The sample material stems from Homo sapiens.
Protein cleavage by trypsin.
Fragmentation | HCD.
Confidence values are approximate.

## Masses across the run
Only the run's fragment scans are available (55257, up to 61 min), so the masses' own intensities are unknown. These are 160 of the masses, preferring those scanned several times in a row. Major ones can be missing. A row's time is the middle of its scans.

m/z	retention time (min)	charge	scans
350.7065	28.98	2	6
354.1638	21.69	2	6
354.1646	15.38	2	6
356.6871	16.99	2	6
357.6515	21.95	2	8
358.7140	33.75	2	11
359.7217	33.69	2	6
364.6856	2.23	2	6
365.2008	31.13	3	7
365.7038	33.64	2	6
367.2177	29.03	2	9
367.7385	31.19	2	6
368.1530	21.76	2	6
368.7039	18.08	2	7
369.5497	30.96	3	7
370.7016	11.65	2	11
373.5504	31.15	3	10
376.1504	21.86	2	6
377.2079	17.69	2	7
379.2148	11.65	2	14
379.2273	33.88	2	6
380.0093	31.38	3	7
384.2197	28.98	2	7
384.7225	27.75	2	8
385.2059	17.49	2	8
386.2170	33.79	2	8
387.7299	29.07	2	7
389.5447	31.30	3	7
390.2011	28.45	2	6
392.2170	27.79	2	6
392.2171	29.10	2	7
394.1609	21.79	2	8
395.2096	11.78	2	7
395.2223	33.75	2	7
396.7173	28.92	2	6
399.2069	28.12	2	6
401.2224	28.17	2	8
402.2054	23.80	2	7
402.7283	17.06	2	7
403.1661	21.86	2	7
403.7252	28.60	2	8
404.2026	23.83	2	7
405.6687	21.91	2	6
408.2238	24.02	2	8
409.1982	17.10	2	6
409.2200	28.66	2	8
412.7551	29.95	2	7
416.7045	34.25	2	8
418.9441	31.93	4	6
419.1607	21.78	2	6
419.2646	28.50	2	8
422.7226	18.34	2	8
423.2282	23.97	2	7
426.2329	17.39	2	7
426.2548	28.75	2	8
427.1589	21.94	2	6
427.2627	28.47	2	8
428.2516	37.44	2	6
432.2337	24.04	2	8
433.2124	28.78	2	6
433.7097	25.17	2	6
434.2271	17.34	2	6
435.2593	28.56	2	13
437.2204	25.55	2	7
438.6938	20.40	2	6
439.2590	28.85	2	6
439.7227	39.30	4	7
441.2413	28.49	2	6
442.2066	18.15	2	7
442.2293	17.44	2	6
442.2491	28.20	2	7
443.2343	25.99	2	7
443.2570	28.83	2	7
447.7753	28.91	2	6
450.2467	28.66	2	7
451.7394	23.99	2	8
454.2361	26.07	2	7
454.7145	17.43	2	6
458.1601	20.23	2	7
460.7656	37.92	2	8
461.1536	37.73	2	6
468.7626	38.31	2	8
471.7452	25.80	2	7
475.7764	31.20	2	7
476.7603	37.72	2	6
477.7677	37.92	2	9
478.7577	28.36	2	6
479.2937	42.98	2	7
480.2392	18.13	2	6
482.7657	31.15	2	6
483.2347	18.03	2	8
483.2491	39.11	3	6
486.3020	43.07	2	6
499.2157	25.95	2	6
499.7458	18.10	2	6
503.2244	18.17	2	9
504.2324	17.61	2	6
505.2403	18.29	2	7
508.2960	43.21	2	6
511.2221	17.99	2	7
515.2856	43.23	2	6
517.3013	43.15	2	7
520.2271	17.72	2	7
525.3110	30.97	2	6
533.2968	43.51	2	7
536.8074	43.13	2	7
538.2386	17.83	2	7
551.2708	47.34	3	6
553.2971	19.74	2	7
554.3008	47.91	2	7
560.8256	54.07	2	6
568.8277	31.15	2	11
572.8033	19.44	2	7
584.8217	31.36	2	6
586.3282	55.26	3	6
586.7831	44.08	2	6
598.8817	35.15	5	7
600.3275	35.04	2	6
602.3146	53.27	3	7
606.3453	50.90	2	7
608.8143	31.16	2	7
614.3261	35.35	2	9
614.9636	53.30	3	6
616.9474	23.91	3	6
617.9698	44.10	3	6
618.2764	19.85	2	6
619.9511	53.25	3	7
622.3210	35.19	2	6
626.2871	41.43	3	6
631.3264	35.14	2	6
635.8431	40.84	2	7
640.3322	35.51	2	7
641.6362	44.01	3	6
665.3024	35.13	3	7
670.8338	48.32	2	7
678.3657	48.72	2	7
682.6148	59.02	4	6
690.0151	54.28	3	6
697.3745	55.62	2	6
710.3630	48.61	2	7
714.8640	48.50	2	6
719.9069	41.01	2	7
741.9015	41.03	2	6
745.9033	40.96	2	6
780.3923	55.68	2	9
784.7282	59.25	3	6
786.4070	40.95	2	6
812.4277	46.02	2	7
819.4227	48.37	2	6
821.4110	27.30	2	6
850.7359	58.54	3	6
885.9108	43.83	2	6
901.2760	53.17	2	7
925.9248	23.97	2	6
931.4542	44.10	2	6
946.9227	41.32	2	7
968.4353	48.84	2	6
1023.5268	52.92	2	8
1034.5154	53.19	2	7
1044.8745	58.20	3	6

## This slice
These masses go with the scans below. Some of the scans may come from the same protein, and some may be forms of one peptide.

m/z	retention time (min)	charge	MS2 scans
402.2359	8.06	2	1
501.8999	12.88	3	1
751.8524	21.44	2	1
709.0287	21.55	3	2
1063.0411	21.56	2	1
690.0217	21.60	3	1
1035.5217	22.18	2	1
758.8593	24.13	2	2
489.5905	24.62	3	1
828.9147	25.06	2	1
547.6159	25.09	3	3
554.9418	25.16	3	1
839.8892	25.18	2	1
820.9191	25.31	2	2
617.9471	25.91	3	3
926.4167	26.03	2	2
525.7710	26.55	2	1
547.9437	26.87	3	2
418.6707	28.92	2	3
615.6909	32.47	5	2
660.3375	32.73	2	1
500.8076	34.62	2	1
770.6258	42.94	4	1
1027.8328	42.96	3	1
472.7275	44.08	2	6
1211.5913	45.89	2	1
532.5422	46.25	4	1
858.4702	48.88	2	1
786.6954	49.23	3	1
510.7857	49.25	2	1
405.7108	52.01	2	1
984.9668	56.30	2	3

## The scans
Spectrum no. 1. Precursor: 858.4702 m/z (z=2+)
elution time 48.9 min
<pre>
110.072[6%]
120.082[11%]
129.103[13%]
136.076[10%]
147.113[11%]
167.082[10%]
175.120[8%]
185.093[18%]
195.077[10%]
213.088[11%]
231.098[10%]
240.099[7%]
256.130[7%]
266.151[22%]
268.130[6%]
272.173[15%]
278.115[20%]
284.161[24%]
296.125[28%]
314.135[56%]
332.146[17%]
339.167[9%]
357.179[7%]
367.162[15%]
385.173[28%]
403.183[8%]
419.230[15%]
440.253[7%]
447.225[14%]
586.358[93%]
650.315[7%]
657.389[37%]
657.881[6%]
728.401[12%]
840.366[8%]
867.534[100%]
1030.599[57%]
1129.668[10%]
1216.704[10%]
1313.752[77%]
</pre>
Best match: ETTAPSVYPLAPGTALK
Match probability: 99%
Fragment matches: y1 at 147.11 | y6 at 586.36 | y9 at 867.53 | y10 at 1030.60 | y11 at 1129.67 | y12 at 1216.70 | y13 at 1313.75 | b2 at 231.10 | b3 at 332.15 | b4 at 403.18 | y1-H2O at 129.10 | b2-H2O at 213.09 | b3-H2O at 314.14 | b4-H2O at 385.17 | internal-PS-H2O at 167.08 | internal-PS at 185.09 | internal-APS at 256.13 | internal-PSV-H2O at 266.15 | internal-PSV at 284.16 | internal-TAPS at 357.18 | internal-PGTAL at 440.25 | internal-PSVY at 447.23 | imm(Y) at 136.08

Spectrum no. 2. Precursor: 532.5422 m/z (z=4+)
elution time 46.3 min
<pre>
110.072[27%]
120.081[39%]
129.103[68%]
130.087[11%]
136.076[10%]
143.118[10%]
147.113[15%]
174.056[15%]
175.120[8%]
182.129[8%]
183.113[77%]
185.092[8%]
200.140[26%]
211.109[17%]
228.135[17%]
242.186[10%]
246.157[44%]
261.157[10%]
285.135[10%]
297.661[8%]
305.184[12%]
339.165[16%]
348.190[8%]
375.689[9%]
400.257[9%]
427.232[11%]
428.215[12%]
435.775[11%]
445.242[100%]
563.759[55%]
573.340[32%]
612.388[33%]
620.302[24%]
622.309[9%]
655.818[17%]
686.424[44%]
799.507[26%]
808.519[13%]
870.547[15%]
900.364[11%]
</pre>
Best match: no confident match

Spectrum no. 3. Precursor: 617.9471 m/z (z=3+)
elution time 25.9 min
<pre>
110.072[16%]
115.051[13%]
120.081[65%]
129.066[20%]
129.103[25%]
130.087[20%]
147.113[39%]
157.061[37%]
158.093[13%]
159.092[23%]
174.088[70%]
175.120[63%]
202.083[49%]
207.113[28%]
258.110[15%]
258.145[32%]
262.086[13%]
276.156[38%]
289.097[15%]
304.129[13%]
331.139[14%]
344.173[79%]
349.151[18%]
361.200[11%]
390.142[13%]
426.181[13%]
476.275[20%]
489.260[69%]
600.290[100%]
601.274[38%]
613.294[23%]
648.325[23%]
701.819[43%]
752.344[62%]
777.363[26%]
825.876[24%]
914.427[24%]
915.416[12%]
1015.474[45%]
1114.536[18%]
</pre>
Best match: NSFTC[Carbamidomethyl]QVTHEGDTVEK
Match probability: 99%
Fragment matches: y1 at 147.11 | y2 at 276.16 | y4 at 476.28 | y6 at 648.33 | y7 at 777.36 | y8 at 914.43 | y9 at 1015.47 | y10 at 1114.54 | y12²⁺ at 701.82 | y13²⁺ at 752.34 | y14²⁺ at 825.88 | b2 at 202.08 | b3 at 349.15 | y1-H2O at 129.10 | y1-NH3 at 130.09 | y2-H2O at 258.15 | y11-NH3²⁺ at 613.29 | b3-H2O at 331.14 | a2 at 174.09 | internal-TC[Carbamidomethyl] at 262.09 | internal-C[Carbamidomethyl]Q at 289.10 | internal-TC[Carbamidomethyl]Q at 390.14 | imm(H) at 110.07 | imm(F) at 120.08

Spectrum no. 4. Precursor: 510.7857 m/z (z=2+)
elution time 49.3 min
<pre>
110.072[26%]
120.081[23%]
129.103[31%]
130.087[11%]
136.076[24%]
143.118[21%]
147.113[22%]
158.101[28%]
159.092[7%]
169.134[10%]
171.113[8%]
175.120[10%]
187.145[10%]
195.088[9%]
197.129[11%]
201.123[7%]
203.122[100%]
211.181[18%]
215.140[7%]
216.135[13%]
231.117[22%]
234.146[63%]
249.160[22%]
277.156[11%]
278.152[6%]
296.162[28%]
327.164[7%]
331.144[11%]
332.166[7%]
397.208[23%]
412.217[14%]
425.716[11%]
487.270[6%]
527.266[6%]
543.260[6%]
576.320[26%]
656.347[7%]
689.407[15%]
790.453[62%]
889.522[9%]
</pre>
Best match: MVTLGC[Carbamidomethyl]LVK
Match probability: 99%
Fragment matches: y1 at 147.11 | y5 at 576.32 | y6 at 689.41 | y7 at 790.45 | y8 at 889.52 | b2 at 231.12 | b3 at 332.17 | y1-H2O at 129.10 | y1-NH3 at 130.09 | a2 at 203.12 | internal-LGC[Carbamidomethyl] at 331.14

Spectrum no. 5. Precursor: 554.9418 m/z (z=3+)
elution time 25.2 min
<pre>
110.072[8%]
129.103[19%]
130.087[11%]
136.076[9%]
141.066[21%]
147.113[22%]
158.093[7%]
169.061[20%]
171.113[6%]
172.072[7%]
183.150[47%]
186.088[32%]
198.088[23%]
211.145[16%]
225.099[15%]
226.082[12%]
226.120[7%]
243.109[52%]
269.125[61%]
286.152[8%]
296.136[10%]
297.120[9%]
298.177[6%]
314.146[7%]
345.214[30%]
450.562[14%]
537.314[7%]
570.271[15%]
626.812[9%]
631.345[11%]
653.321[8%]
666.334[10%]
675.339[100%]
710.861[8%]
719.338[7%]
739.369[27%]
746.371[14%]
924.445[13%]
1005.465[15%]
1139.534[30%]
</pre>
Best match: ANGAPISQGVDTANPTK with a sodium ion in place of a proton (+21.982 Da); the site is not settled
Match probability: 90%
Fragment matches: y1 at 147.11 | y3 at 345.21 | y6 at 631.35 | y9 at 924.45 | y11 at 1139.53 | y11²⁺ at 570.27 | y12²⁺ at 626.81 | y13²⁺ at 675.34 | y14²⁺ at 710.86 | b2 at 186.09 | b3 at 243.11 | b4 at 314.15 | b8 at 739.37 | y1-H2O at 129.10 | y1-NH3 at 130.09 | y13-H2O²⁺ at 666.33 | b2-NH3 at 169.06 | b3-H2O at 225.10 | b3-NH3 at 226.08 | b4-H2O at 296.14 | b4-NH3 at 297.12 | a2 at 158.09 | a4 at 286.15 | internal-NG at 172.07 | internal-PI-CO at 183.15 | internal-PI at 211.15 | internal-GAP at 226.12 | internal-PIS at 298.18

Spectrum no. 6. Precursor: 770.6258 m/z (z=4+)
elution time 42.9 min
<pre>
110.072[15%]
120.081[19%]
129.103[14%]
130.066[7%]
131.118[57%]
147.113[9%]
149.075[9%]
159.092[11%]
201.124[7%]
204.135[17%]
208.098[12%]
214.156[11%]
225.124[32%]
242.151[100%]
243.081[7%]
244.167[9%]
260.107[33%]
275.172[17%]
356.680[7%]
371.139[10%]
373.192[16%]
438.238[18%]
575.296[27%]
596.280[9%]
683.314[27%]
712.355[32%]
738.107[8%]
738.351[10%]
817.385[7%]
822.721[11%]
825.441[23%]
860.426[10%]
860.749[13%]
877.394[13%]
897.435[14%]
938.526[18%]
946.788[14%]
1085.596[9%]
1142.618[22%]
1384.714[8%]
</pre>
Best match: LQMQIGSHEHFNSWNQGFIIHHYAGK
Match probability: 99%
From: Unconventional myosin-Ie (MYO1E, Q12965)
Fragment matches: y1 at 147.11 | y2 at 204.14 | y3 at 275.17 | y4 at 438.24 | y5 at 575.30 | y6 at 712.36 | y6²⁺ at 356.68 | y7 at 825.44 | y8 at 938.53 | y9 at 1085.60 | y10 at 1142.62 | y12 at 1384.71 | y21³⁺ at 822.72 | y22³⁺ at 860.43 | y24³⁺ at 946.79 | b2 at 242.15 | b3 at 373.19 | y1-H2O at 129.10 | b2-NH3 at 225.12 | a2 at 214.16 | internal-QM at 260.11 | imm(H) at 110.07 | imm(F) at 120.08 | imm(W) at 159.09

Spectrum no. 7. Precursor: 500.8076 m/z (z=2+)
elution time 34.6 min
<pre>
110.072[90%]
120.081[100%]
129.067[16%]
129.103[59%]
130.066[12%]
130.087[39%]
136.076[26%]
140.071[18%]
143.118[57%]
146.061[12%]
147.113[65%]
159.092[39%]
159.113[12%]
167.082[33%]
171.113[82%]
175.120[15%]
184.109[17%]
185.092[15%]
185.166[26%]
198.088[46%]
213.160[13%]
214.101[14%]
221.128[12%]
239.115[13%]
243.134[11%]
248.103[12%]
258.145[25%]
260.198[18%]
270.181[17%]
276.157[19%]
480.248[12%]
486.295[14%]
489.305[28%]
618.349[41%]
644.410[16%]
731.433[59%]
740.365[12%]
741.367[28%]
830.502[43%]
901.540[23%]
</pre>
Best match: VAVLETQLK
Match probability: 99%
From: KN motif and ankyrin repeat domain-containing protein 2 (KANK2, Q63ZY3)
Fragment matches: y1 at 147.11 | y2 at 260.20 | y4 at 489.31 | y5 at 618.35 | y6 at 731.43 | y7 at 830.50 | y8 at 901.54 | b2 at 171.11 | b3 at 270.18 | y1-H2O at 129.10 | y1-NH3 at 130.09 | a2 at 143.12

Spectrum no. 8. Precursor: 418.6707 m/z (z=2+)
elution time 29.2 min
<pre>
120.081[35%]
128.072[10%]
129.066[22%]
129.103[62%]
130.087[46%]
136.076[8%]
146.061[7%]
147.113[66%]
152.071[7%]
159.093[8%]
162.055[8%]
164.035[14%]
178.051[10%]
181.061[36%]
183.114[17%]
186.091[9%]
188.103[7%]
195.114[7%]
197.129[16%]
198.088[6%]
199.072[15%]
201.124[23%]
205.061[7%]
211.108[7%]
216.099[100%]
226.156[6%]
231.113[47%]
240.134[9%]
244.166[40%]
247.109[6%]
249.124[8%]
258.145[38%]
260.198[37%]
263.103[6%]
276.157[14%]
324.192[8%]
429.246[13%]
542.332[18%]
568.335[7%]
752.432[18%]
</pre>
Best match: none found

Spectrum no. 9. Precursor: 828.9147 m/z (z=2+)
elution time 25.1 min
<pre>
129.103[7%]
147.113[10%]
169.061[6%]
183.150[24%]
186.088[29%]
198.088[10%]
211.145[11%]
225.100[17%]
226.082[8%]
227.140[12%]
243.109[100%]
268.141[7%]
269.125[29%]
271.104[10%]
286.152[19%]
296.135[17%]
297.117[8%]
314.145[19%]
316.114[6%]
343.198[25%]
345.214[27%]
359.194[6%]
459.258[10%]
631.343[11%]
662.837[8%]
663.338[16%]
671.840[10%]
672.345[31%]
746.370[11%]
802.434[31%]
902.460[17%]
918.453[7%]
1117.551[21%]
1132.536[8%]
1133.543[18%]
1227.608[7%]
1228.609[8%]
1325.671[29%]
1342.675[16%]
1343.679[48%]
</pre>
Against scan 5, the neutral mass is about 5.99 Da lighter. Shared peaks include that scan's b2, b3, b4, y1, y3 and y6. Moved by the same mass, divided by the ion's charge: scan 5's y13²⁺ to 672.35.
Best match: ANGAP[Oxidation]ISQGVDTANPTK
Match probability: 70%
Fragment matches: y1 at 147.11 | y3 at 345.21 | y4 at 459.26 | y6 at 631.34 | y7 at 746.37 | y9 at 902.46 | y11 at 1117.55 | y13 at 1343.68 | y13²⁺ at 672.35 | b2 at 186.09 | b3 at 243.11 | b4 at 314.15 | y1-H2O at 129.10 | y13-H2O at 1325.67 | y13-H2O²⁺ at 663.34 | b2-NH3 at 169.06 | b3-H2O at 225.10 | b3-NH3 at 226.08 | b4-H2O at 296.14 | b4-NH3 at 297.12 | a4 at 286.15 | internal-P[Oxidation]I at 227.14

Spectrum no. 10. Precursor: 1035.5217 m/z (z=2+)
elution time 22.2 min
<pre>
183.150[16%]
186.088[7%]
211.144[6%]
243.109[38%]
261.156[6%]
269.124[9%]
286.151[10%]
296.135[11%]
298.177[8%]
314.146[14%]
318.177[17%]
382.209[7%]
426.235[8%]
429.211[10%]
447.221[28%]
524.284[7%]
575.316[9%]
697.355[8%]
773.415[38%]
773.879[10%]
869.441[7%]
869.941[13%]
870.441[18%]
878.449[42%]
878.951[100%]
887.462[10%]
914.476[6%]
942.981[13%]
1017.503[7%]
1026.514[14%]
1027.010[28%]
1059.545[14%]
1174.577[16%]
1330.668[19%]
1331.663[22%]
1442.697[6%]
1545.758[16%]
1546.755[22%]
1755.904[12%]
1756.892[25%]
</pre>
Best match: ANGAPISQGVDTANPTKQ[Deamidated]GNK via the M+1 peak
Match probability: 80%
Fragment matches: y2 at 261.16 | y3 at 318.18 | y4 at 447.22 | y5 at 575.32 | y7 at 773.42 | y8 at 887.46 | y10 at 1059.55 | y11 at 1174.58 | y13 at 1330.67 | y15 at 1545.76 | y17 at 1755.90 | y17²⁺ at 878.45 | b2 at 186.09 | b3 at 243.11 | b4 at 314.15 | b6 at 524.28 | y4-H2O at 429.21 | y8-NH3 at 870.44 | y17-NH3²⁺ at 869.94 | b4-H2O at 296.14 | a4 at 286.15 | precursor-NH3²⁺ at 1026.51 | internal-PI-CO at 183.15 | internal-PI at 211.14 | internal-PIS at 298.18 | internal-PISQ at 426.24 | y17²⁺ iso1 at 878.95 | precursor-NH3²⁺ iso1 at 1027.01 | y13 iso1 at 1331.66 | y15 iso1 at 1546.76

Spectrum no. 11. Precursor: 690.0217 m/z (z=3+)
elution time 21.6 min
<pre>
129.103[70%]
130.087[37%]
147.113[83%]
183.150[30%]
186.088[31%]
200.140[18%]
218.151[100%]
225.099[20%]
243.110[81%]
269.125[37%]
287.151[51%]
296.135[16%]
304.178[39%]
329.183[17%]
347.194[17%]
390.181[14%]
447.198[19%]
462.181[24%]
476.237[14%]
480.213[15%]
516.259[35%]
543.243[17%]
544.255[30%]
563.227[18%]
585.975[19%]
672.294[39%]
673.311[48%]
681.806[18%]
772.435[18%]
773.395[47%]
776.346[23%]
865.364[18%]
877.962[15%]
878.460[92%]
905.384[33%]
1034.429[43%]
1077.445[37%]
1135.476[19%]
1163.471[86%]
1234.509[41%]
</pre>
Compared with scan 5, the neutral mass is about 405.24 Da heavier. Shared peaks include scan 5's b2, b3 and y1. Shifted by that mass, divided by the ion's charge: that scan's y13²⁺ to 877.96 (y17²⁺ here).
Best match: ANGAPISQGVDTANPTKQGNK
Match probability: 90%
Fragment matches: y1 at 147.11 | y7 at 772.44 | y17²⁺ at 877.96 | b2 at 186.09 | b3 at 243.11 | y1-H2O at 129.10 | y1-NH3 at 130.09 | b3-H2O at 225.10 | b4-H2O at 296.14 | internal-ISQ at 329.18

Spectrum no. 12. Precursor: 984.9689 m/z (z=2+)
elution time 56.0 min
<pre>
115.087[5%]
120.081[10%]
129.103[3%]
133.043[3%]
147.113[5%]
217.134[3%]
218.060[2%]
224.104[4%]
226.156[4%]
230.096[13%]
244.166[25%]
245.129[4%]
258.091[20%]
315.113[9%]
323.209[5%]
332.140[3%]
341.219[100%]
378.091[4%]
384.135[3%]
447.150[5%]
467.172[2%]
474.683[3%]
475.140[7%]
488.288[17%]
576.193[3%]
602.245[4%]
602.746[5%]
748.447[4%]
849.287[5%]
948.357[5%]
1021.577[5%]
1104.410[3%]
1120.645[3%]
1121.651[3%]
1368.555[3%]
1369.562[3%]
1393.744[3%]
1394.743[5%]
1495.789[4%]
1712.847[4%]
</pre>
Best match: PC[Carbamidomethyl]GC[Carbamidomethyl]TGSEVSSVFIFPPK
Match probability: 99%
Fragment matches: y1 at 147.11 | y2 at 244.17 | y3 at 341.22 | y4 at 488.29 | y6 at 748.45 | y9 at 1021.58 | y10 at 1120.65 | y13 at 1393.74 | b2 at 258.09 | b3 at 315.11 | b4 at 475.14 | b5 at 576.19 | b8 at 849.29 | b9 at 948.36 | b13 at 1368.56 | y1-H2O at 129.10 | y2-H2O at 226.16 | y3-H2O at 323.21 | b11-H2O at 1104.41 | a2 at 230.10 | a4 at 447.15 | internal-FP-CO at 217.13 | internal-C[Carbamidomethyl]G at 218.06 | internal-FP at 245.13 | internal-C[Carbamidomethyl]GC[Carbamidomethyl] at 378.09 | imm(F) at 120.08 | imm(C(cam)) at 133.04 | y10 iso1 at 1121.65 | b13 iso1 at 1369.56 | y13 iso1 at 1394.74

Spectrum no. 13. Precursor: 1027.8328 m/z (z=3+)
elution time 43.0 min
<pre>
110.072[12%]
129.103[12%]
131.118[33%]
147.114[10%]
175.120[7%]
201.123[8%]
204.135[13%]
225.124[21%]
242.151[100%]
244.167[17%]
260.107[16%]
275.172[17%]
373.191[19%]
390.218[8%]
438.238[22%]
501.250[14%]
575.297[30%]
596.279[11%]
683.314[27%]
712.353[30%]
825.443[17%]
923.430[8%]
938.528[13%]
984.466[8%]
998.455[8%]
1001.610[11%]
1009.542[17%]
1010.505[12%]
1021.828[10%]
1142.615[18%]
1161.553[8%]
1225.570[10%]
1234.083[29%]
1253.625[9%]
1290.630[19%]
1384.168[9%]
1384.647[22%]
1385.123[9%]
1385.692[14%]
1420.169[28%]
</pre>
Best match: LQMQIGSHEHFNSWN[Deamidated]QGFIIHHYAGK via the M+1 peak
Match probability: 50%
Other possibilities: LQMQIGSHEHFNSWNQ[Deamidated]GFIIHHYAGK via the M+1 peak, 25%; LQMQIGSHEHFN[Deamidated]SWNQGFIIHHYAGK via the M+1 peak, 15%
From: Unconventional myosin-Ie (MYO1E, Q12965)
Fragment matches, taking the likeliest candidate: y1 at 147.11 | y2 at 204.14 | y3 at 275.17 | y4 at 438.24 | y5 at 575.30 | y6 at 712.35 | y7 at 825.44 | y8 at 938.53 | y10 at 1142.62 | y12 at 1385.69 | y21²⁺ at 1234.08 | y22²⁺ at 1290.63 | y24²⁺ at 1420.17 | b2 at 242.15 | b3 at 373.19 | b4 at 501.25 | b10 at 1161.55 | b17²⁺ at 998.46 | y1-H2O at 129.10 | y21-NH3²⁺ at 1225.57 | b2-NH3 at 225.12 | precursor-NH3³⁺ at 1021.83 | internal-QM at 260.11 | imm(H) at 110.07

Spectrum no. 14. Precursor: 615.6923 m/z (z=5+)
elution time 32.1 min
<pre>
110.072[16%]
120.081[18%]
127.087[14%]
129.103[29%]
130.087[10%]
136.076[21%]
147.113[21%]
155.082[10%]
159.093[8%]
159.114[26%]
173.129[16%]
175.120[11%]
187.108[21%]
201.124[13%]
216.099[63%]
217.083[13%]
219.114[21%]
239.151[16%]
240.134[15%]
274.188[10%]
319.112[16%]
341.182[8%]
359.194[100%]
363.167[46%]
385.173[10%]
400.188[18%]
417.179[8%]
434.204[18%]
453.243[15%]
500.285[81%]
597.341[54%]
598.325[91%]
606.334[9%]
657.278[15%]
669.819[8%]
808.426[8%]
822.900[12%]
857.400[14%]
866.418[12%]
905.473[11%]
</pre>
Best match: no reliable match

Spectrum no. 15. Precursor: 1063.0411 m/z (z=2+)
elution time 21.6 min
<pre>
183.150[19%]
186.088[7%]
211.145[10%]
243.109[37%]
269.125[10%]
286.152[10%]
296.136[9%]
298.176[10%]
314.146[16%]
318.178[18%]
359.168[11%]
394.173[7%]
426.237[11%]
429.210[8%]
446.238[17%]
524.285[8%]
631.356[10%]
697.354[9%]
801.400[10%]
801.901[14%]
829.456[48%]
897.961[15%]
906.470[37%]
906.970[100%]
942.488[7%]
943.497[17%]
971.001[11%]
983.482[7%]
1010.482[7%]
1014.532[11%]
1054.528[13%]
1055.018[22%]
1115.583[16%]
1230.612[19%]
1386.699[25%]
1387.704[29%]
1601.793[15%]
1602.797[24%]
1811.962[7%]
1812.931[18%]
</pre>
Against scan 11, this peptide measures about 57.02 Da heavier. The peaks in common include that scan's b2 and b3. Shifted by that mass, divided by the ion's charge: that scan's y7 to 829.46, y17²⁺ to 906.47.
Best match: ANGAPISQGVDTANPTK[Carbamidomethyl]QGNK
Match probability: 90%
Fragment matches: y3 at 318.18 | y4 at 446.24 | y5 at 631.36 | y7 at 829.46 | y8 at 943.50 | y9 at 1014.53 | y10 at 1115.58 | y11 at 1230.61 | y13 at 1386.70 | y15 at 1601.79 | y15²⁺ at 801.40 | y17²⁺ at 906.47 | b2 at 186.09 | b3 at 243.11 | b4 at 314.15 | b6 at 524.29 | y4-NH3 at 429.21 | y17-NH3²⁺ at 897.96 | b4-H2O at 296.14 | b5-NH3 at 394.17 | a4 at 286.15 | precursor-NH3²⁺ at 1054.53 | internal-PI-CO at 183.15 | internal-PI at 211.15 | internal-PIS at 298.18 | internal-PISQ at 426.24 | y15²⁺ iso1 at 801.90 | y13 iso1 at 1387.70 | y15 iso1 at 1602.80

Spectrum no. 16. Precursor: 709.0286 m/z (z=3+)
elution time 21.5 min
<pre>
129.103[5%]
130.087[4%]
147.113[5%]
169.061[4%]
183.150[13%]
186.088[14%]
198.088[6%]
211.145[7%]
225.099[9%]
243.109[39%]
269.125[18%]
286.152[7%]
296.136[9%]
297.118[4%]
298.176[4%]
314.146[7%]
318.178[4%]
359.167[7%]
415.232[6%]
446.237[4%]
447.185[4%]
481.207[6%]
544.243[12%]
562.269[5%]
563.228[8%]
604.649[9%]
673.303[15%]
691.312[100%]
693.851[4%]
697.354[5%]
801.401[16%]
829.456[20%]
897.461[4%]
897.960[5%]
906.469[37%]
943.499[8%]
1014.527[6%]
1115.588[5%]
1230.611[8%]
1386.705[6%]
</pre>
The same neutral mass as scan 15, at another charge and at about the same time. Recurring here: scan 15's y7, y8, y9, y10, y11, y13, y15²⁺ and y17²⁺.
Best match: ANGAPISQGVDTANPTK[Carbamidomethyl]QGNK
Match probability: 70%
Fragment matches: y1 at 147.11 | y3 at 318.18 | y4 at 446.24 | y7 at 829.46 | y7²⁺ at 415.23 | y8 at 943.50 | y9 at 1014.53 | y10 at 1115.59 | y11 at 1230.61 | y13 at 1386.71 | y13²⁺ at 693.85 | y15²⁺ at 801.40 | y17²⁺ at 906.47 | b2 at 186.09 | b3 at 243.11 | b4 at 314.15 | y1-H2O at 129.10 | y1-NH3 at 130.09 | y17-H2O²⁺ at 897.46 | y17-NH3²⁺ at 897.96 | b2-NH3 at 169.06 | b3-H2O at 225.10 | b4-H2O at 296.14 | b4-NH3 at 297.12 | a4 at 286.15 | internal-PI-CO at 183.15 | internal-PI at 211.15 | internal-PIS at 298.18

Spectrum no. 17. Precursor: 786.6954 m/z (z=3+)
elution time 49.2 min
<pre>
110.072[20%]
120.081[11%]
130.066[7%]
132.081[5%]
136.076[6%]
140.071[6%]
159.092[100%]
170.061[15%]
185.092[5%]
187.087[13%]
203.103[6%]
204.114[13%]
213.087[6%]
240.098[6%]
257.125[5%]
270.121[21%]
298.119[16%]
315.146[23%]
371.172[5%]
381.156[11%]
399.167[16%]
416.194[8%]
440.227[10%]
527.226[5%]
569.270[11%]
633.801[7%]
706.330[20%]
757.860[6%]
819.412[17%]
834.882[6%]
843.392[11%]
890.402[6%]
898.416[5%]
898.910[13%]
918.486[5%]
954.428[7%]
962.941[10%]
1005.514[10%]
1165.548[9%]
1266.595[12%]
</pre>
Best match: ETWQQGNTFTC[Carbamidomethyl]SVLHEGLHN
Match probability: 99%
Fragment matches: y2 at 270.12 | y4 at 440.23 | y5 at 569.27 | y6 at 706.33 | y7 at 819.41 | y8 at 918.49 | y9 at 1005.51 | y10 at 1165.55 | y11 at 1266.60 | y11²⁺ at 633.80 | y13²⁺ at 757.86 | y15²⁺ at 843.39 | y15-NH3²⁺ at 834.88 | y16-H2O²⁺ at 898.42 | y16-NH3²⁺ at 898.91 | y17-NH3²⁺ at 962.94 | b2-H2O at 213.09 | b3-H2O at 399.17 | b4-H2O at 527.23 | a2 at 203.10 | internal-QQ at 257.13 | internal-WQ at 315.15 | internal-TWQ at 416.19 | imm(H) at 110.07 | imm(F) at 120.08 | imm(W) at 159.09

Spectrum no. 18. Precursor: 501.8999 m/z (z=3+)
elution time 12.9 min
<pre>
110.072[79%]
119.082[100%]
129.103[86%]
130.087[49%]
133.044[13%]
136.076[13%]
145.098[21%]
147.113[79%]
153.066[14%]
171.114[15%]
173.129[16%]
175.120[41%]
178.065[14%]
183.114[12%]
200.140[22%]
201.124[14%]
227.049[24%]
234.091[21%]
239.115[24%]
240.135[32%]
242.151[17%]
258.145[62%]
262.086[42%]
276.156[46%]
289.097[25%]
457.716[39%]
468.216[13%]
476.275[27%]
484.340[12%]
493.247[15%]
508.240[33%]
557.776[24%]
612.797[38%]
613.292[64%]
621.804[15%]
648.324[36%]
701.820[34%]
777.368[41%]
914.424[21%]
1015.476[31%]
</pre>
Against scan 3, this peptide measures about 348.14 Da lighter. The peaks in common include that scan's y1, y2, y4, y6, y7, y8, y9 and y12²⁺.
Best match: TC[Carbamidomethyl]QVTHEGDTVEK
Match probability: 99%
Fragment matches: y1 at 147.11 | y2 at 276.16 | y4 at 476.28 | y6 at 648.32 | y7 at 777.37 | y8 at 914.42 | y8²⁺ at 457.72 | y9 at 1015.48 | y9²⁺ at 508.24 | y10²⁺ at 557.78 | y11²⁺ at 621.80 | y12²⁺ at 701.82 | y12³⁺ at 468.22 | b2 at 262.09 | y1-H2O at 129.10 | y1-NH3 at 130.09 | y2-H2O at 258.15 | y11-H2O²⁺ at 612.80 | y11-NH3²⁺ at 613.29 | a2 at 234.09 | internal-VT-CO at 173.13 | internal-VT-H2O at 183.11 | internal-VT at 201.12 | internal-TH at 239.12 | internal-C[Carbamidomethyl]Q at 289.10 | imm(H) at 110.07 | imm(C(cam)) at 133.04

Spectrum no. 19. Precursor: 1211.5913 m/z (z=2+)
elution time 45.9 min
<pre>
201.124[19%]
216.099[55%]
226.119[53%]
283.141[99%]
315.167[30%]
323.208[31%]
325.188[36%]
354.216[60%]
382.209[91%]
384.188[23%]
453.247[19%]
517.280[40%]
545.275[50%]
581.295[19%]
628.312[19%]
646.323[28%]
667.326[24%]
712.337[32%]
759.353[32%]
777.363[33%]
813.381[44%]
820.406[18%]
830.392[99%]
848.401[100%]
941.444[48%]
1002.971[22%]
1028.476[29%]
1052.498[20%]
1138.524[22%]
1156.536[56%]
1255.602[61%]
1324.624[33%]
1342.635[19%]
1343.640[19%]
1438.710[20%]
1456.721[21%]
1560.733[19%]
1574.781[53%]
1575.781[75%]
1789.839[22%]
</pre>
Best match: GPQVYTMAPPKEEMTQSQVSIT
Match probability: 90%
Fragment matches: y14 at 1574.78 | b3 at 283.14 | b4 at 382.21 | b5 at 545.28 | b6 at 646.32 | b7 at 777.36 | b8 at 848.40 | b6-H2O at 628.31 | b7-H2O at 759.35 | b8-H2O at 830.39 | a4 at 354.22 | a5 at 517.28 | a8 at 820.41 | internal-SQV at 315.17 | internal-PPK at 323.21 | internal-PQV at 325.19 | internal-PPKEE at 581.30 | internal-PPKEEM at 712.34 | y14 iso1 at 1575.78

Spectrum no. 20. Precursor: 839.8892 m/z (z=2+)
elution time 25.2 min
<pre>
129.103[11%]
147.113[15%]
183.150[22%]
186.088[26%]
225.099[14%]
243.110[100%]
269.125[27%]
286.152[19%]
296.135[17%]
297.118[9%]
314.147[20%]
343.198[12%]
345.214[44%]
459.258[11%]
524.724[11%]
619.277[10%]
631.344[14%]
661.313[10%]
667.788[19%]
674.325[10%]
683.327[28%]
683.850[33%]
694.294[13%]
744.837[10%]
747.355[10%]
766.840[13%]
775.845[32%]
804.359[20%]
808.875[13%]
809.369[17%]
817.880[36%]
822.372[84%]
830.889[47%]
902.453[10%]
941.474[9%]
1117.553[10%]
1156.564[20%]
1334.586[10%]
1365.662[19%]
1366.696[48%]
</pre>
Best match: no confident match

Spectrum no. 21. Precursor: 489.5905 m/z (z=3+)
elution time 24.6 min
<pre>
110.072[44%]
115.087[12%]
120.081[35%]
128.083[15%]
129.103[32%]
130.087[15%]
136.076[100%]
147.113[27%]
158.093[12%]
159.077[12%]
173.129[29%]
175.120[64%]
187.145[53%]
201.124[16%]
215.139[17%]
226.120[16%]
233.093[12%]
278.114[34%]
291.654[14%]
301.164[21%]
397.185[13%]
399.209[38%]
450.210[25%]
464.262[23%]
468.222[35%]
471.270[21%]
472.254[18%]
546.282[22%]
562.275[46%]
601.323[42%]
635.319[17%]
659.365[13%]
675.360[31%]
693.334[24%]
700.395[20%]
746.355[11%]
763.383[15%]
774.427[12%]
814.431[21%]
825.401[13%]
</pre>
Best match: ASHTAPQVLFSH[Oxidation]R
Match probability: 35%
From: Actin-related protein 2/3 complex subunit 2 (ARPC2, O15144), if the peptide is right
Fragment matches: y1 at 175.12 | y4 at 562.28 | y5 at 675.36 | y6 at 774.43 | b2 at 159.08 | b4 at 397.19 | b5 at 468.22 | b7 at 693.33 | y1-NH3 at 158.09 | b5-H2O at 450.21 | imm(H) at 110.07 | imm(F) at 120.08

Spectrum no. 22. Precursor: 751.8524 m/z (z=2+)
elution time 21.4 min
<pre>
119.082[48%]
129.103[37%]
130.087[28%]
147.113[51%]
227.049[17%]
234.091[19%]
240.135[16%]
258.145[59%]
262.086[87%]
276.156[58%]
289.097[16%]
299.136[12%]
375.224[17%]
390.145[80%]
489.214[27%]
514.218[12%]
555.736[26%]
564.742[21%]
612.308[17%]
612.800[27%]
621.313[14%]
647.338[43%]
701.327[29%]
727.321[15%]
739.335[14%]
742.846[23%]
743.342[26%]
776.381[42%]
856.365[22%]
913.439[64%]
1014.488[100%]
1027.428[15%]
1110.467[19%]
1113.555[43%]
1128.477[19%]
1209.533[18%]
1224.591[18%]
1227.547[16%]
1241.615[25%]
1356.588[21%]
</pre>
Best match: TC[Carbamidomethyl]QVTHEGNTVEK
Match probability: 99%
Fragment matches: y1 at 147.11 | y2 at 276.16 | y3 at 375.22 | y6 at 647.34 | y7 at 776.38 | y8 at 913.44 | y9 at 1014.49 | y10 at 1113.56 | y11 at 1241.62 | y11²⁺ at 621.31 | y12²⁺ at 701.33 | b2 at 262.09 | b3 at 390.15 | b4 at 489.21 | b6 at 727.32 | b7 at 856.37 | b9 at 1027.43 | b9²⁺ at 514.22 | b10 at 1128.48 | b10²⁺ at 564.74 | b11 at 1227.55 | b12 at 1356.59 | y1-H2O at 129.10 | y1-NH3 at 130.09 | y2-H2O at 258.15 | y11-NH3 at 1224.59 | y11-H2O²⁺ at 612.31 | y11-NH3²⁺ at 612.80 | b10-H2O at 1110.47 | b10-H2O²⁺ at 555.74 | b11-H2O at 1209.53 | a2 at 234.09 | precursor-H2O²⁺ at 742.85 | precursor-NH3²⁺ at 743.34 | internal-C[Carbamidomethyl]Q at 289.10

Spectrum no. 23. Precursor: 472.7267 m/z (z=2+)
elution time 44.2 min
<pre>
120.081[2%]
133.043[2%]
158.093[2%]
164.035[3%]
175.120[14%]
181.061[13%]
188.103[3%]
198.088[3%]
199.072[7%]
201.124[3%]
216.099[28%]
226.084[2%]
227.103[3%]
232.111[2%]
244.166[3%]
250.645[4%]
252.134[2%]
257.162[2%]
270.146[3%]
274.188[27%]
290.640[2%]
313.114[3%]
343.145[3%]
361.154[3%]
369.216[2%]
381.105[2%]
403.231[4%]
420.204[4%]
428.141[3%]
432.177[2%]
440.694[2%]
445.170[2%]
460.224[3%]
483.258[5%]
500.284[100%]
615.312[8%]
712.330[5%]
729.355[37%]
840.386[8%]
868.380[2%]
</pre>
Best match: SQNDPEVR
Match probability: 99%
Fragment matches: y1 at 175.12 | y2 at 274.19 | y3 at 403.23 | y4 at 500.28 | y4²⁺ at 250.65 | y5 at 615.31 | y6 at 729.36 | b2 at 216.10 | b4 at 445.17 | y1-NH3 at 158.09 | y2-NH3 at 257.16 | y4-NH3 at 483.26 | y6-NH3 at 712.33 | y7-NH3 at 840.39 | y7-H2O²⁺ at 420.20 | b2-H2O at 198.09 | b2-NH3 at 199.07 | b3-NH3 at 313.11 | b4-NH3 at 428.14 | a2 at 188.10 | internal-PE at 227.10

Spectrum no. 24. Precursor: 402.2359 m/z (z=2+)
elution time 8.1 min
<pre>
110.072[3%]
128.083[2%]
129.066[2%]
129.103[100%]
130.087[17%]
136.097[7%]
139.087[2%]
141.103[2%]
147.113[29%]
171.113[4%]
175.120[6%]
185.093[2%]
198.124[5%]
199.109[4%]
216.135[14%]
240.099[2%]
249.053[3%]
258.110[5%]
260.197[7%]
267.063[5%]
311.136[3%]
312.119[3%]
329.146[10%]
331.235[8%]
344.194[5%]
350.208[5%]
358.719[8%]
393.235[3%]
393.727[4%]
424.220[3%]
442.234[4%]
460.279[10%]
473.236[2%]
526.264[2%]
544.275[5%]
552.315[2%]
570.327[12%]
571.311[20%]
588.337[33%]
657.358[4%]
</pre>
Best match: SKQEALK
Match probability: 99%
From: F-actin-capping protein subunit beta (CAPZB, P47756) (or a close relative)
Fragment matches: y1 at 147.11 | y2 at 260.20 | y3 at 331.24 | y4 at 460.28 | y5 at 588.34 | y6²⁺ at 358.72 | b2 at 216.14 | b3 at 344.19 | b4 at 473.24 | b5 at 544.28 | b6 at 657.36 | y1-H2O at 129.10 | y1-NH3 at 130.09 | y5-H2O at 570.33 | y5-NH3 at 571.31 | y6-NH3²⁺ at 350.21 | b2-H2O at 198.12 | b2-NH3 at 199.11 | b5-H2O at 526.26 | precursor-H2O²⁺ at 393.24 | precursor-NH3²⁺ at 393.73 | internal-QE-H2O at 240.10 | internal-QE at 258.11 | internal-QEA-H2O at 311.14 | internal-QEA at 329.15 | internal-QEAL at 442.23

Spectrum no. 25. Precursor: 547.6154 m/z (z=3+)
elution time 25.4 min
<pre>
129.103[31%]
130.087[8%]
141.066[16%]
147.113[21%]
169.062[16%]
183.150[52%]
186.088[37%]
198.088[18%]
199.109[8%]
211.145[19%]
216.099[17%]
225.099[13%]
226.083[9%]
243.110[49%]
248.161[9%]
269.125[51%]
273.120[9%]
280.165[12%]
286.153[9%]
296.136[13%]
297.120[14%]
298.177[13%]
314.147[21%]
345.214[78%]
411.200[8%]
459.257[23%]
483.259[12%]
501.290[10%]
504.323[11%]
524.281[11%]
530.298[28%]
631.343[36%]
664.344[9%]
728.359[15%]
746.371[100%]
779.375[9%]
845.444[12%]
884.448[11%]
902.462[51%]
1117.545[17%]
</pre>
Relative to scan 5, the neutral mass is about 21.98 Da lighter. Shared peaks include that scan's b2, b3, b4, y1, y3 and y6. Moved by the same mass, divided by the ion's charge: that scan's y9 to 902.46, y11 to 1117.55, y13²⁺ to 664.34.
Best match: ANGAPISQGVDTANPTK
Match probability: 99%
Fragment matches: y1 at 147.11 | y2 at 248.16 | y3 at 345.21 | y4 at 459.26 | y5 at 530.30 | y6 at 631.34 | y7 at 746.37 | y8 at 845.44 | y9 at 902.46 | y11 at 1117.55 | y13²⁺ at 664.34 | b2 at 186.09 | b3 at 243.11 | b4 at 314.15 | b5 at 411.20 | b6 at 524.28 | y1-H2O at 129.10 | y1-NH3 at 130.09 | y7-H2O at 728.36 | y9-H2O at 884.45 | b2-NH3 at 169.06 | b3-H2O at 225.10 | b3-NH3 at 226.08 | b4-H2O at 296.14 | b4-NH3 at 297.12 | b9-NH3 at 779.38 | a4 at 286.15 | internal-PI-CO at 183.15 | internal-SQ-H2O at 198.09 | internal-PT at 199.11 | internal-PI at 211.15 | internal-SQ at 216.10 | internal-SQG at 273.12 | internal-PIS-H2O at 280.17 | internal-PIS at 298.18 | internal-PISQG at 483.26

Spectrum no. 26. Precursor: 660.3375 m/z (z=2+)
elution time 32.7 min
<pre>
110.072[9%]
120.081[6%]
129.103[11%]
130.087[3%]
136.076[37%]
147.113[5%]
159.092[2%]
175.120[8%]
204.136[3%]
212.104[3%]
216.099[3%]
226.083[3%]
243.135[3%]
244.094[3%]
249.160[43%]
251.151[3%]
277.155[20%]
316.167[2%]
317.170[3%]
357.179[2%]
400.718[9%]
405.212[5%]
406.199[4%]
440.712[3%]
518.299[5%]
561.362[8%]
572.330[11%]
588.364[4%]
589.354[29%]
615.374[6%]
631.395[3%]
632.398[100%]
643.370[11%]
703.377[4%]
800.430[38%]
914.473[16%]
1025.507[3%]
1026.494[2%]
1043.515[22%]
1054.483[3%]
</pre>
Best match: unidentified

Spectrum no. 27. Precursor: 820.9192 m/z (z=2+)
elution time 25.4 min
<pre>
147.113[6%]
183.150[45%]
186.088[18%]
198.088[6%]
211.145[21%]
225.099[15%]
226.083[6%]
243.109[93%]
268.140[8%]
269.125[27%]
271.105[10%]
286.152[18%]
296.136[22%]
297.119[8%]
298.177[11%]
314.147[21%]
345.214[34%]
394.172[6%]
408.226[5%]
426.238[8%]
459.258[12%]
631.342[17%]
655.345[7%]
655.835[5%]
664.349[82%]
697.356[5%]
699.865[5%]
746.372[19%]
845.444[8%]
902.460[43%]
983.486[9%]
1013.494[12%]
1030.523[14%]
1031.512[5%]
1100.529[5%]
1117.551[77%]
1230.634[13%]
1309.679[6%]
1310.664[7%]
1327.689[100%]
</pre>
The same neutral mass as scan 25, at another charge and at about the same time. Shared peaks include that scan's y3, y4, y6, y7, y8, y9, y11 and y13²⁺.
Best match: ANGAPISQGVDTANPTK
Match probability: 98%
Fragment matches: y1 at 147.11 | y3 at 345.21 | y4 at 459.26 | y6 at 631.34 | y7 at 746.37 | y8 at 845.44 | y9 at 902.46 | y10 at 1030.52 | y11 at 1117.55 | y12 at 1230.63 | y13 at 1327.69 | y13²⁺ at 664.35 | y14²⁺ at 699.87 | b2 at 186.09 | b3 at 243.11 | b4 at 314.15 | y10-NH3 at 1013.49 | y11-NH3 at 1100.53 | y13-H2O at 1309.68 | y13-NH3 at 1310.66 | y13-H2O²⁺ at 655.35 | y13-NH3²⁺ at 655.84 | b3-H2O at 225.10 | b3-NH3 at 226.08 | b4-H2O at 296.14 | b4-NH3 at 297.12 | b5-NH3 at 394.17 | a4 at 286.15 | internal-PI-CO at 183.15 | internal-PI at 211.15 | internal-PIS at 298.18 | internal-PISQ at 426.24

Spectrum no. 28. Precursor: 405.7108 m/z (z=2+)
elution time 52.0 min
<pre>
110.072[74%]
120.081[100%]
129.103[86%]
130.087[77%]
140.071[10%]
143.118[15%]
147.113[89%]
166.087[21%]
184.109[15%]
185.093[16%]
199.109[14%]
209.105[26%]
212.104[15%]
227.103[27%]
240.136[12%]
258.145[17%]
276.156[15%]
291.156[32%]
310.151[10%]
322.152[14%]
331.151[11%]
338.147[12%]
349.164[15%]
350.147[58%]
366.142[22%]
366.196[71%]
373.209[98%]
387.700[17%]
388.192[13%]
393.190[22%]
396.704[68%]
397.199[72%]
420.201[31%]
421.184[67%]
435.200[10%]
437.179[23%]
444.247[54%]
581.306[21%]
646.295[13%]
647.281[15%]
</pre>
Best match: QTHAPEK
Match probability: 99%
Fragment matches: y1 at 147.11 | y2 at 276.16 | y3 at 373.21 | y4 at 444.25 | y5 at 581.31 | y5²⁺ at 291.16 | y1-H2O at 129.10 | y1-NH3 at 130.09 | y2-H2O at 258.15 | b2-H2O at 212.10 | b3-H2O at 349.16 | b3-NH3 at 350.15 | b4-H2O at 420.20 | b4-NH3 at 421.18 | b6-H2O at 646.30 | b6-NH3 at 647.28 | precursor-H2O²⁺ at 396.70 | precursor-NH3²⁺ at 397.20 | internal-PE-CO at 199.11 | internal-HA at 209.11 | internal-PE at 227.10 | internal-THA at 310.15 | internal-HAPE at 435.20 | imm(H) at 110.07

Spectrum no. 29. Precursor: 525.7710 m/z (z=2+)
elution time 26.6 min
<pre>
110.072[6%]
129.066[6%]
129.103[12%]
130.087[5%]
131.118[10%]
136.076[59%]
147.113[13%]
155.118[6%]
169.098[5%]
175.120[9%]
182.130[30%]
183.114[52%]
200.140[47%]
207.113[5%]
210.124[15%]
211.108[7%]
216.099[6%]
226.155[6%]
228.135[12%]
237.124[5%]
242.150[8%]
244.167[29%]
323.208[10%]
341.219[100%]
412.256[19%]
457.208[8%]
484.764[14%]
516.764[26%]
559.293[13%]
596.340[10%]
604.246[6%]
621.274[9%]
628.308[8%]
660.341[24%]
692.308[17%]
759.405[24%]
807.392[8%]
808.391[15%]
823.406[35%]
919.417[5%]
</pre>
Best match: QVYTM[Oxidation]APPK
Match probability: 99%
Fragment matches: y1 at 147.11 | y2 at 244.17 | y3 at 341.22 | y4 at 412.26 | y5 at 559.29 | y6 at 660.34 | y7 at 823.41 | b2 at 228.14 | y1-H2O at 129.10 | y1-NH3 at 130.09 | y2-H2O at 226.16 | y3-H2O at 323.21 | y6-CH4SO at 596.34 | y7-CH4SO at 759.41 | b2-H2O at 210.12 | b2-NH3 at 211.11 | b5-H2O at 621.27 | b6-H2O at 692.31 | a2 at 200.14 | precursor-H2O²⁺ at 516.76 | internal-AP at 169.10 | imm(Y) at 136.08

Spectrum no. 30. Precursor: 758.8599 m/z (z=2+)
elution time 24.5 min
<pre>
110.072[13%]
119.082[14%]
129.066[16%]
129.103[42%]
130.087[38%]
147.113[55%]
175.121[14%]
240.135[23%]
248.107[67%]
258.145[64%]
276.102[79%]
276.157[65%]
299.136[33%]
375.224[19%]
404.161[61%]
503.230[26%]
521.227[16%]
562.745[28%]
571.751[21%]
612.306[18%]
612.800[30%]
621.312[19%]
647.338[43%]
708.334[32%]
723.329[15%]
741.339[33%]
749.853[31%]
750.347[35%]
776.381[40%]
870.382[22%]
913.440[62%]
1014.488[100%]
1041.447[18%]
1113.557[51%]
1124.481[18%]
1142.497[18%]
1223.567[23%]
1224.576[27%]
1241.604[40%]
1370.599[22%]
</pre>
Best match: SC[Carbamidomethyl]RVTHEGNTVEK
Match probability: 90%
Fragment matches: y1 at 147.11 | y2 at 276.16 | y3 at 375.22 | y6 at 647.34 | y7 at 776.38 | y8 at 913.44 | y9 at 1014.49 | y10 at 1113.56 | b4 at 503.23 | b6 at 741.34 | b7 at 870.38 | b9 at 1041.45 | b9²⁺ at 521.23 | b10 at 1142.50 | b10²⁺ at 571.75 | b12 at 1370.60 | y1-H2O at 129.10 | y1-NH3 at 130.09 | y2-H2O at 258.15 | b6-H2O at 723.33 | b10-H2O at 1124.48 | b10-H2O²⁺ at 562.75 | b11-H2O at 1223.57 | precursor-H2O²⁺ at 749.85 | precursor-NH3²⁺ at 750.35 | imm(H) at 110.07 | b11-H2O iso1 at 1224.58

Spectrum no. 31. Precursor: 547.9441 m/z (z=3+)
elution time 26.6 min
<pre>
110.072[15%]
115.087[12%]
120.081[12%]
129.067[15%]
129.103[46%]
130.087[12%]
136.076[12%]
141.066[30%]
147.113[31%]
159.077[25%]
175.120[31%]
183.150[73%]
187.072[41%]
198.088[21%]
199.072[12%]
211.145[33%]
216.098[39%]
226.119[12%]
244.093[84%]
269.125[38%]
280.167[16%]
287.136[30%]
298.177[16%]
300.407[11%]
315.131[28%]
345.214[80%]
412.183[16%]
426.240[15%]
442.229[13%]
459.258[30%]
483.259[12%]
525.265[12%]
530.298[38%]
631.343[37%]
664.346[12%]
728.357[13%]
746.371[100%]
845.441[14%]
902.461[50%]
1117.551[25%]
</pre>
Relative to scan 25, this peptide measures about 0.99 Da heavier. The peaks in common include that scan's y4, y5, y6, y7, y8, y9, y11 and y13²⁺. Moved by the same mass: that scan's b2 to 187.07, b3 to 244.09, b4 to 315.13, b5 to 412.18, b6 to 525.27.
Best match: AN[Deamidated]GAPISQGVDTANPTK
Match probability: 95%
Fragment matches: y1 at 147.11 | y3 at 345.21 | y4 at 459.26 | y5 at 530.30 | y6 at 631.34 | y7 at 746.37 | y8 at 845.44 | y9 at 902.46 | y11 at 1117.55 | y13²⁺ at 664.35 | b2 at 187.07 | b3 at 244.09 | b4 at 315.13 | b5 at 412.18 | b6 at 525.27 | y1-H2O at 129.10 | y1-NH3 at 130.09 | y4-NH3 at 442.23 | y7-H2O at 728.36 | a2 at 159.08 | a3 at 216.10 | a4 at 287.14 | internal-GA at 129.07 | internal-PI-CO at 183.15 | internal-PI at 211.15 | internal-GAP at 226.12 | internal-PIS-H2O at 280.17 | internal-PIS at 298.18 | internal-PISQG at 483.26

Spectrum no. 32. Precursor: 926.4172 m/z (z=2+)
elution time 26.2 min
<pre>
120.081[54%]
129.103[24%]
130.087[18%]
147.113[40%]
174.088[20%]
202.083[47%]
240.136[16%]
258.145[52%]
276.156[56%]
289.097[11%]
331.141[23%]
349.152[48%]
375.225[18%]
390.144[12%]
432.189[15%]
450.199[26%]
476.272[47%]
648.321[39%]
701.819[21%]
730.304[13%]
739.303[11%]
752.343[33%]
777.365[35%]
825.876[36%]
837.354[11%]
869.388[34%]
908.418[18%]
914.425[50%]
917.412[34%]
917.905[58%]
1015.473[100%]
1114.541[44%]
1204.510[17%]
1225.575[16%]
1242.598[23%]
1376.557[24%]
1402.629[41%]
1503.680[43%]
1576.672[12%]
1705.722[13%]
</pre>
The same neutral mass as scan 3, in a different charge state and at about the same time. Recurring here: that scan's y6, y7, y8, y9, y10, y12²⁺, y13²⁺ and y14²⁺.
Best match: NSFTC[Carbamidomethyl]QVTHEGDTVEK
Match probability: 99%
Fragment matches: y1 at 147.11 | y2 at 276.16 | y3 at 375.23 | y4 at 476.27 | y6 at 648.32 | y7 at 777.37 | y8 at 914.43 | y9 at 1015.47 | y10 at 1114.54 | y11 at 1242.60 | y12 at 1402.63 | y12²⁺ at 701.82 | y13 at 1503.68 | y13²⁺ at 752.34 | y14²⁺ at 825.88 | y15²⁺ at 869.39 | b2 at 202.08 | b3 at 349.15 | b4 at 450.20 | b7 at 837.35 | b10 at 1204.51 | b12 at 1376.56 | b13²⁺ at 739.30 | b14 at 1576.67 | b15 at 1705.72 | y1-H2O at 129.10 | y1-NH3 at 130.09 | y2-H2O at 258.15 | y11-NH3 at 1225.58 | b3-H2O at 331.14 | b4-H2O at 432.19 | b13-H2O²⁺ at 730.30 | a2 at 174.09 | precursor-H2O²⁺ at 917.41 | precursor-NH3²⁺ at 917.91 | internal-C[Carbamidomethyl]Q at 289.10 | internal-TC[Carbamidomethyl]Q at 390.14 | imm(F) at 120.08

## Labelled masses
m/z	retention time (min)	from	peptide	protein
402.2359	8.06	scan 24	SKQEALK	CAPZB (or a close relative)
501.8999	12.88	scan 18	TC[Carbamidomethyl]QVTHEGDTVEK	-
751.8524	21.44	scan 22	TC[Carbamidomethyl]QVTHEGNTVEK	-
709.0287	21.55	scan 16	ANGAPISQGVDTANPTK[Carbamidomethyl]QGNK (uncertain)	-
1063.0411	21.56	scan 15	ANGAPISQGVDTANPTK[Carbamidomethyl]QGNK	-
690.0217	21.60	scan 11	ANGAPISQGVDTANPTKQGNK	-
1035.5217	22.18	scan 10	ANGAPISQGVDTANPTKQ[Deamidated]GNK via the M+1 peak (uncertain)	-
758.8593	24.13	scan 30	SC[Carbamidomethyl]RVTHEGNTVEK	-
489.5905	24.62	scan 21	ASHTAPQVLFSH[Oxidation]R (only a guess)	ARPC2, if the peptide is right
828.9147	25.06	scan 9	ANGAP[Oxidation]ISQGVDTANPTK (uncertain)	-
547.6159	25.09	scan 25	ANGAPISQGVDTANPTK	-
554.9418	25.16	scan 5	ANGAPISQGVDTANPTK + a sodium ion in place of a proton (+21.982 Da) (site open)	-
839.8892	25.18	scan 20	unlabelled	-
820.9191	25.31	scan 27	ANGAPISQGVDTANPTK	-
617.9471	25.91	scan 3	NSFTC[Carbamidomethyl]QVTHEGDTVEK	-
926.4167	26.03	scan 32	NSFTC[Carbamidomethyl]QVTHEGDTVEK	-
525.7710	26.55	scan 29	QVYTM[Oxidation]APPK	-
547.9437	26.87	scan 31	AN[Deamidated]GAPISQGVDTANPTK	-
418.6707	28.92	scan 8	unlabelled	-
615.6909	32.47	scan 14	unlabelled	-
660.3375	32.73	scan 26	unlabelled	-
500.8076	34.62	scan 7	VAVLETQLK	KANK2
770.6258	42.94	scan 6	LQMQIGSHEHFNSWNQGFIIHHYAGK	MYO1E
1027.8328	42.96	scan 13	LQMQIGSHEHFNSWN[Deamidated]QGFIIHHYAGK via the M+1 peak (uncertain)	MYO1E
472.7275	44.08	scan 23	SQNDPEVR	-
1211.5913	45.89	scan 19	GPQVYTMAPPKEEMTQSQVSIT	-
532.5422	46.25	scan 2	unlabelled	-
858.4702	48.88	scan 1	ETTAPSVYPLAPGTALK	-
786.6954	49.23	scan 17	ETWQQGNTFTC[Carbamidomethyl]SVLHEGLHN	-
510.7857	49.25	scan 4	MVTLGC[Carbamidomethyl]LVK	-
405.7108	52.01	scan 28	QTHAPEK	-
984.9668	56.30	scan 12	PC[Carbamidomethyl]GC[Carbamidomethyl]TGSEVSSVFIFPPK	-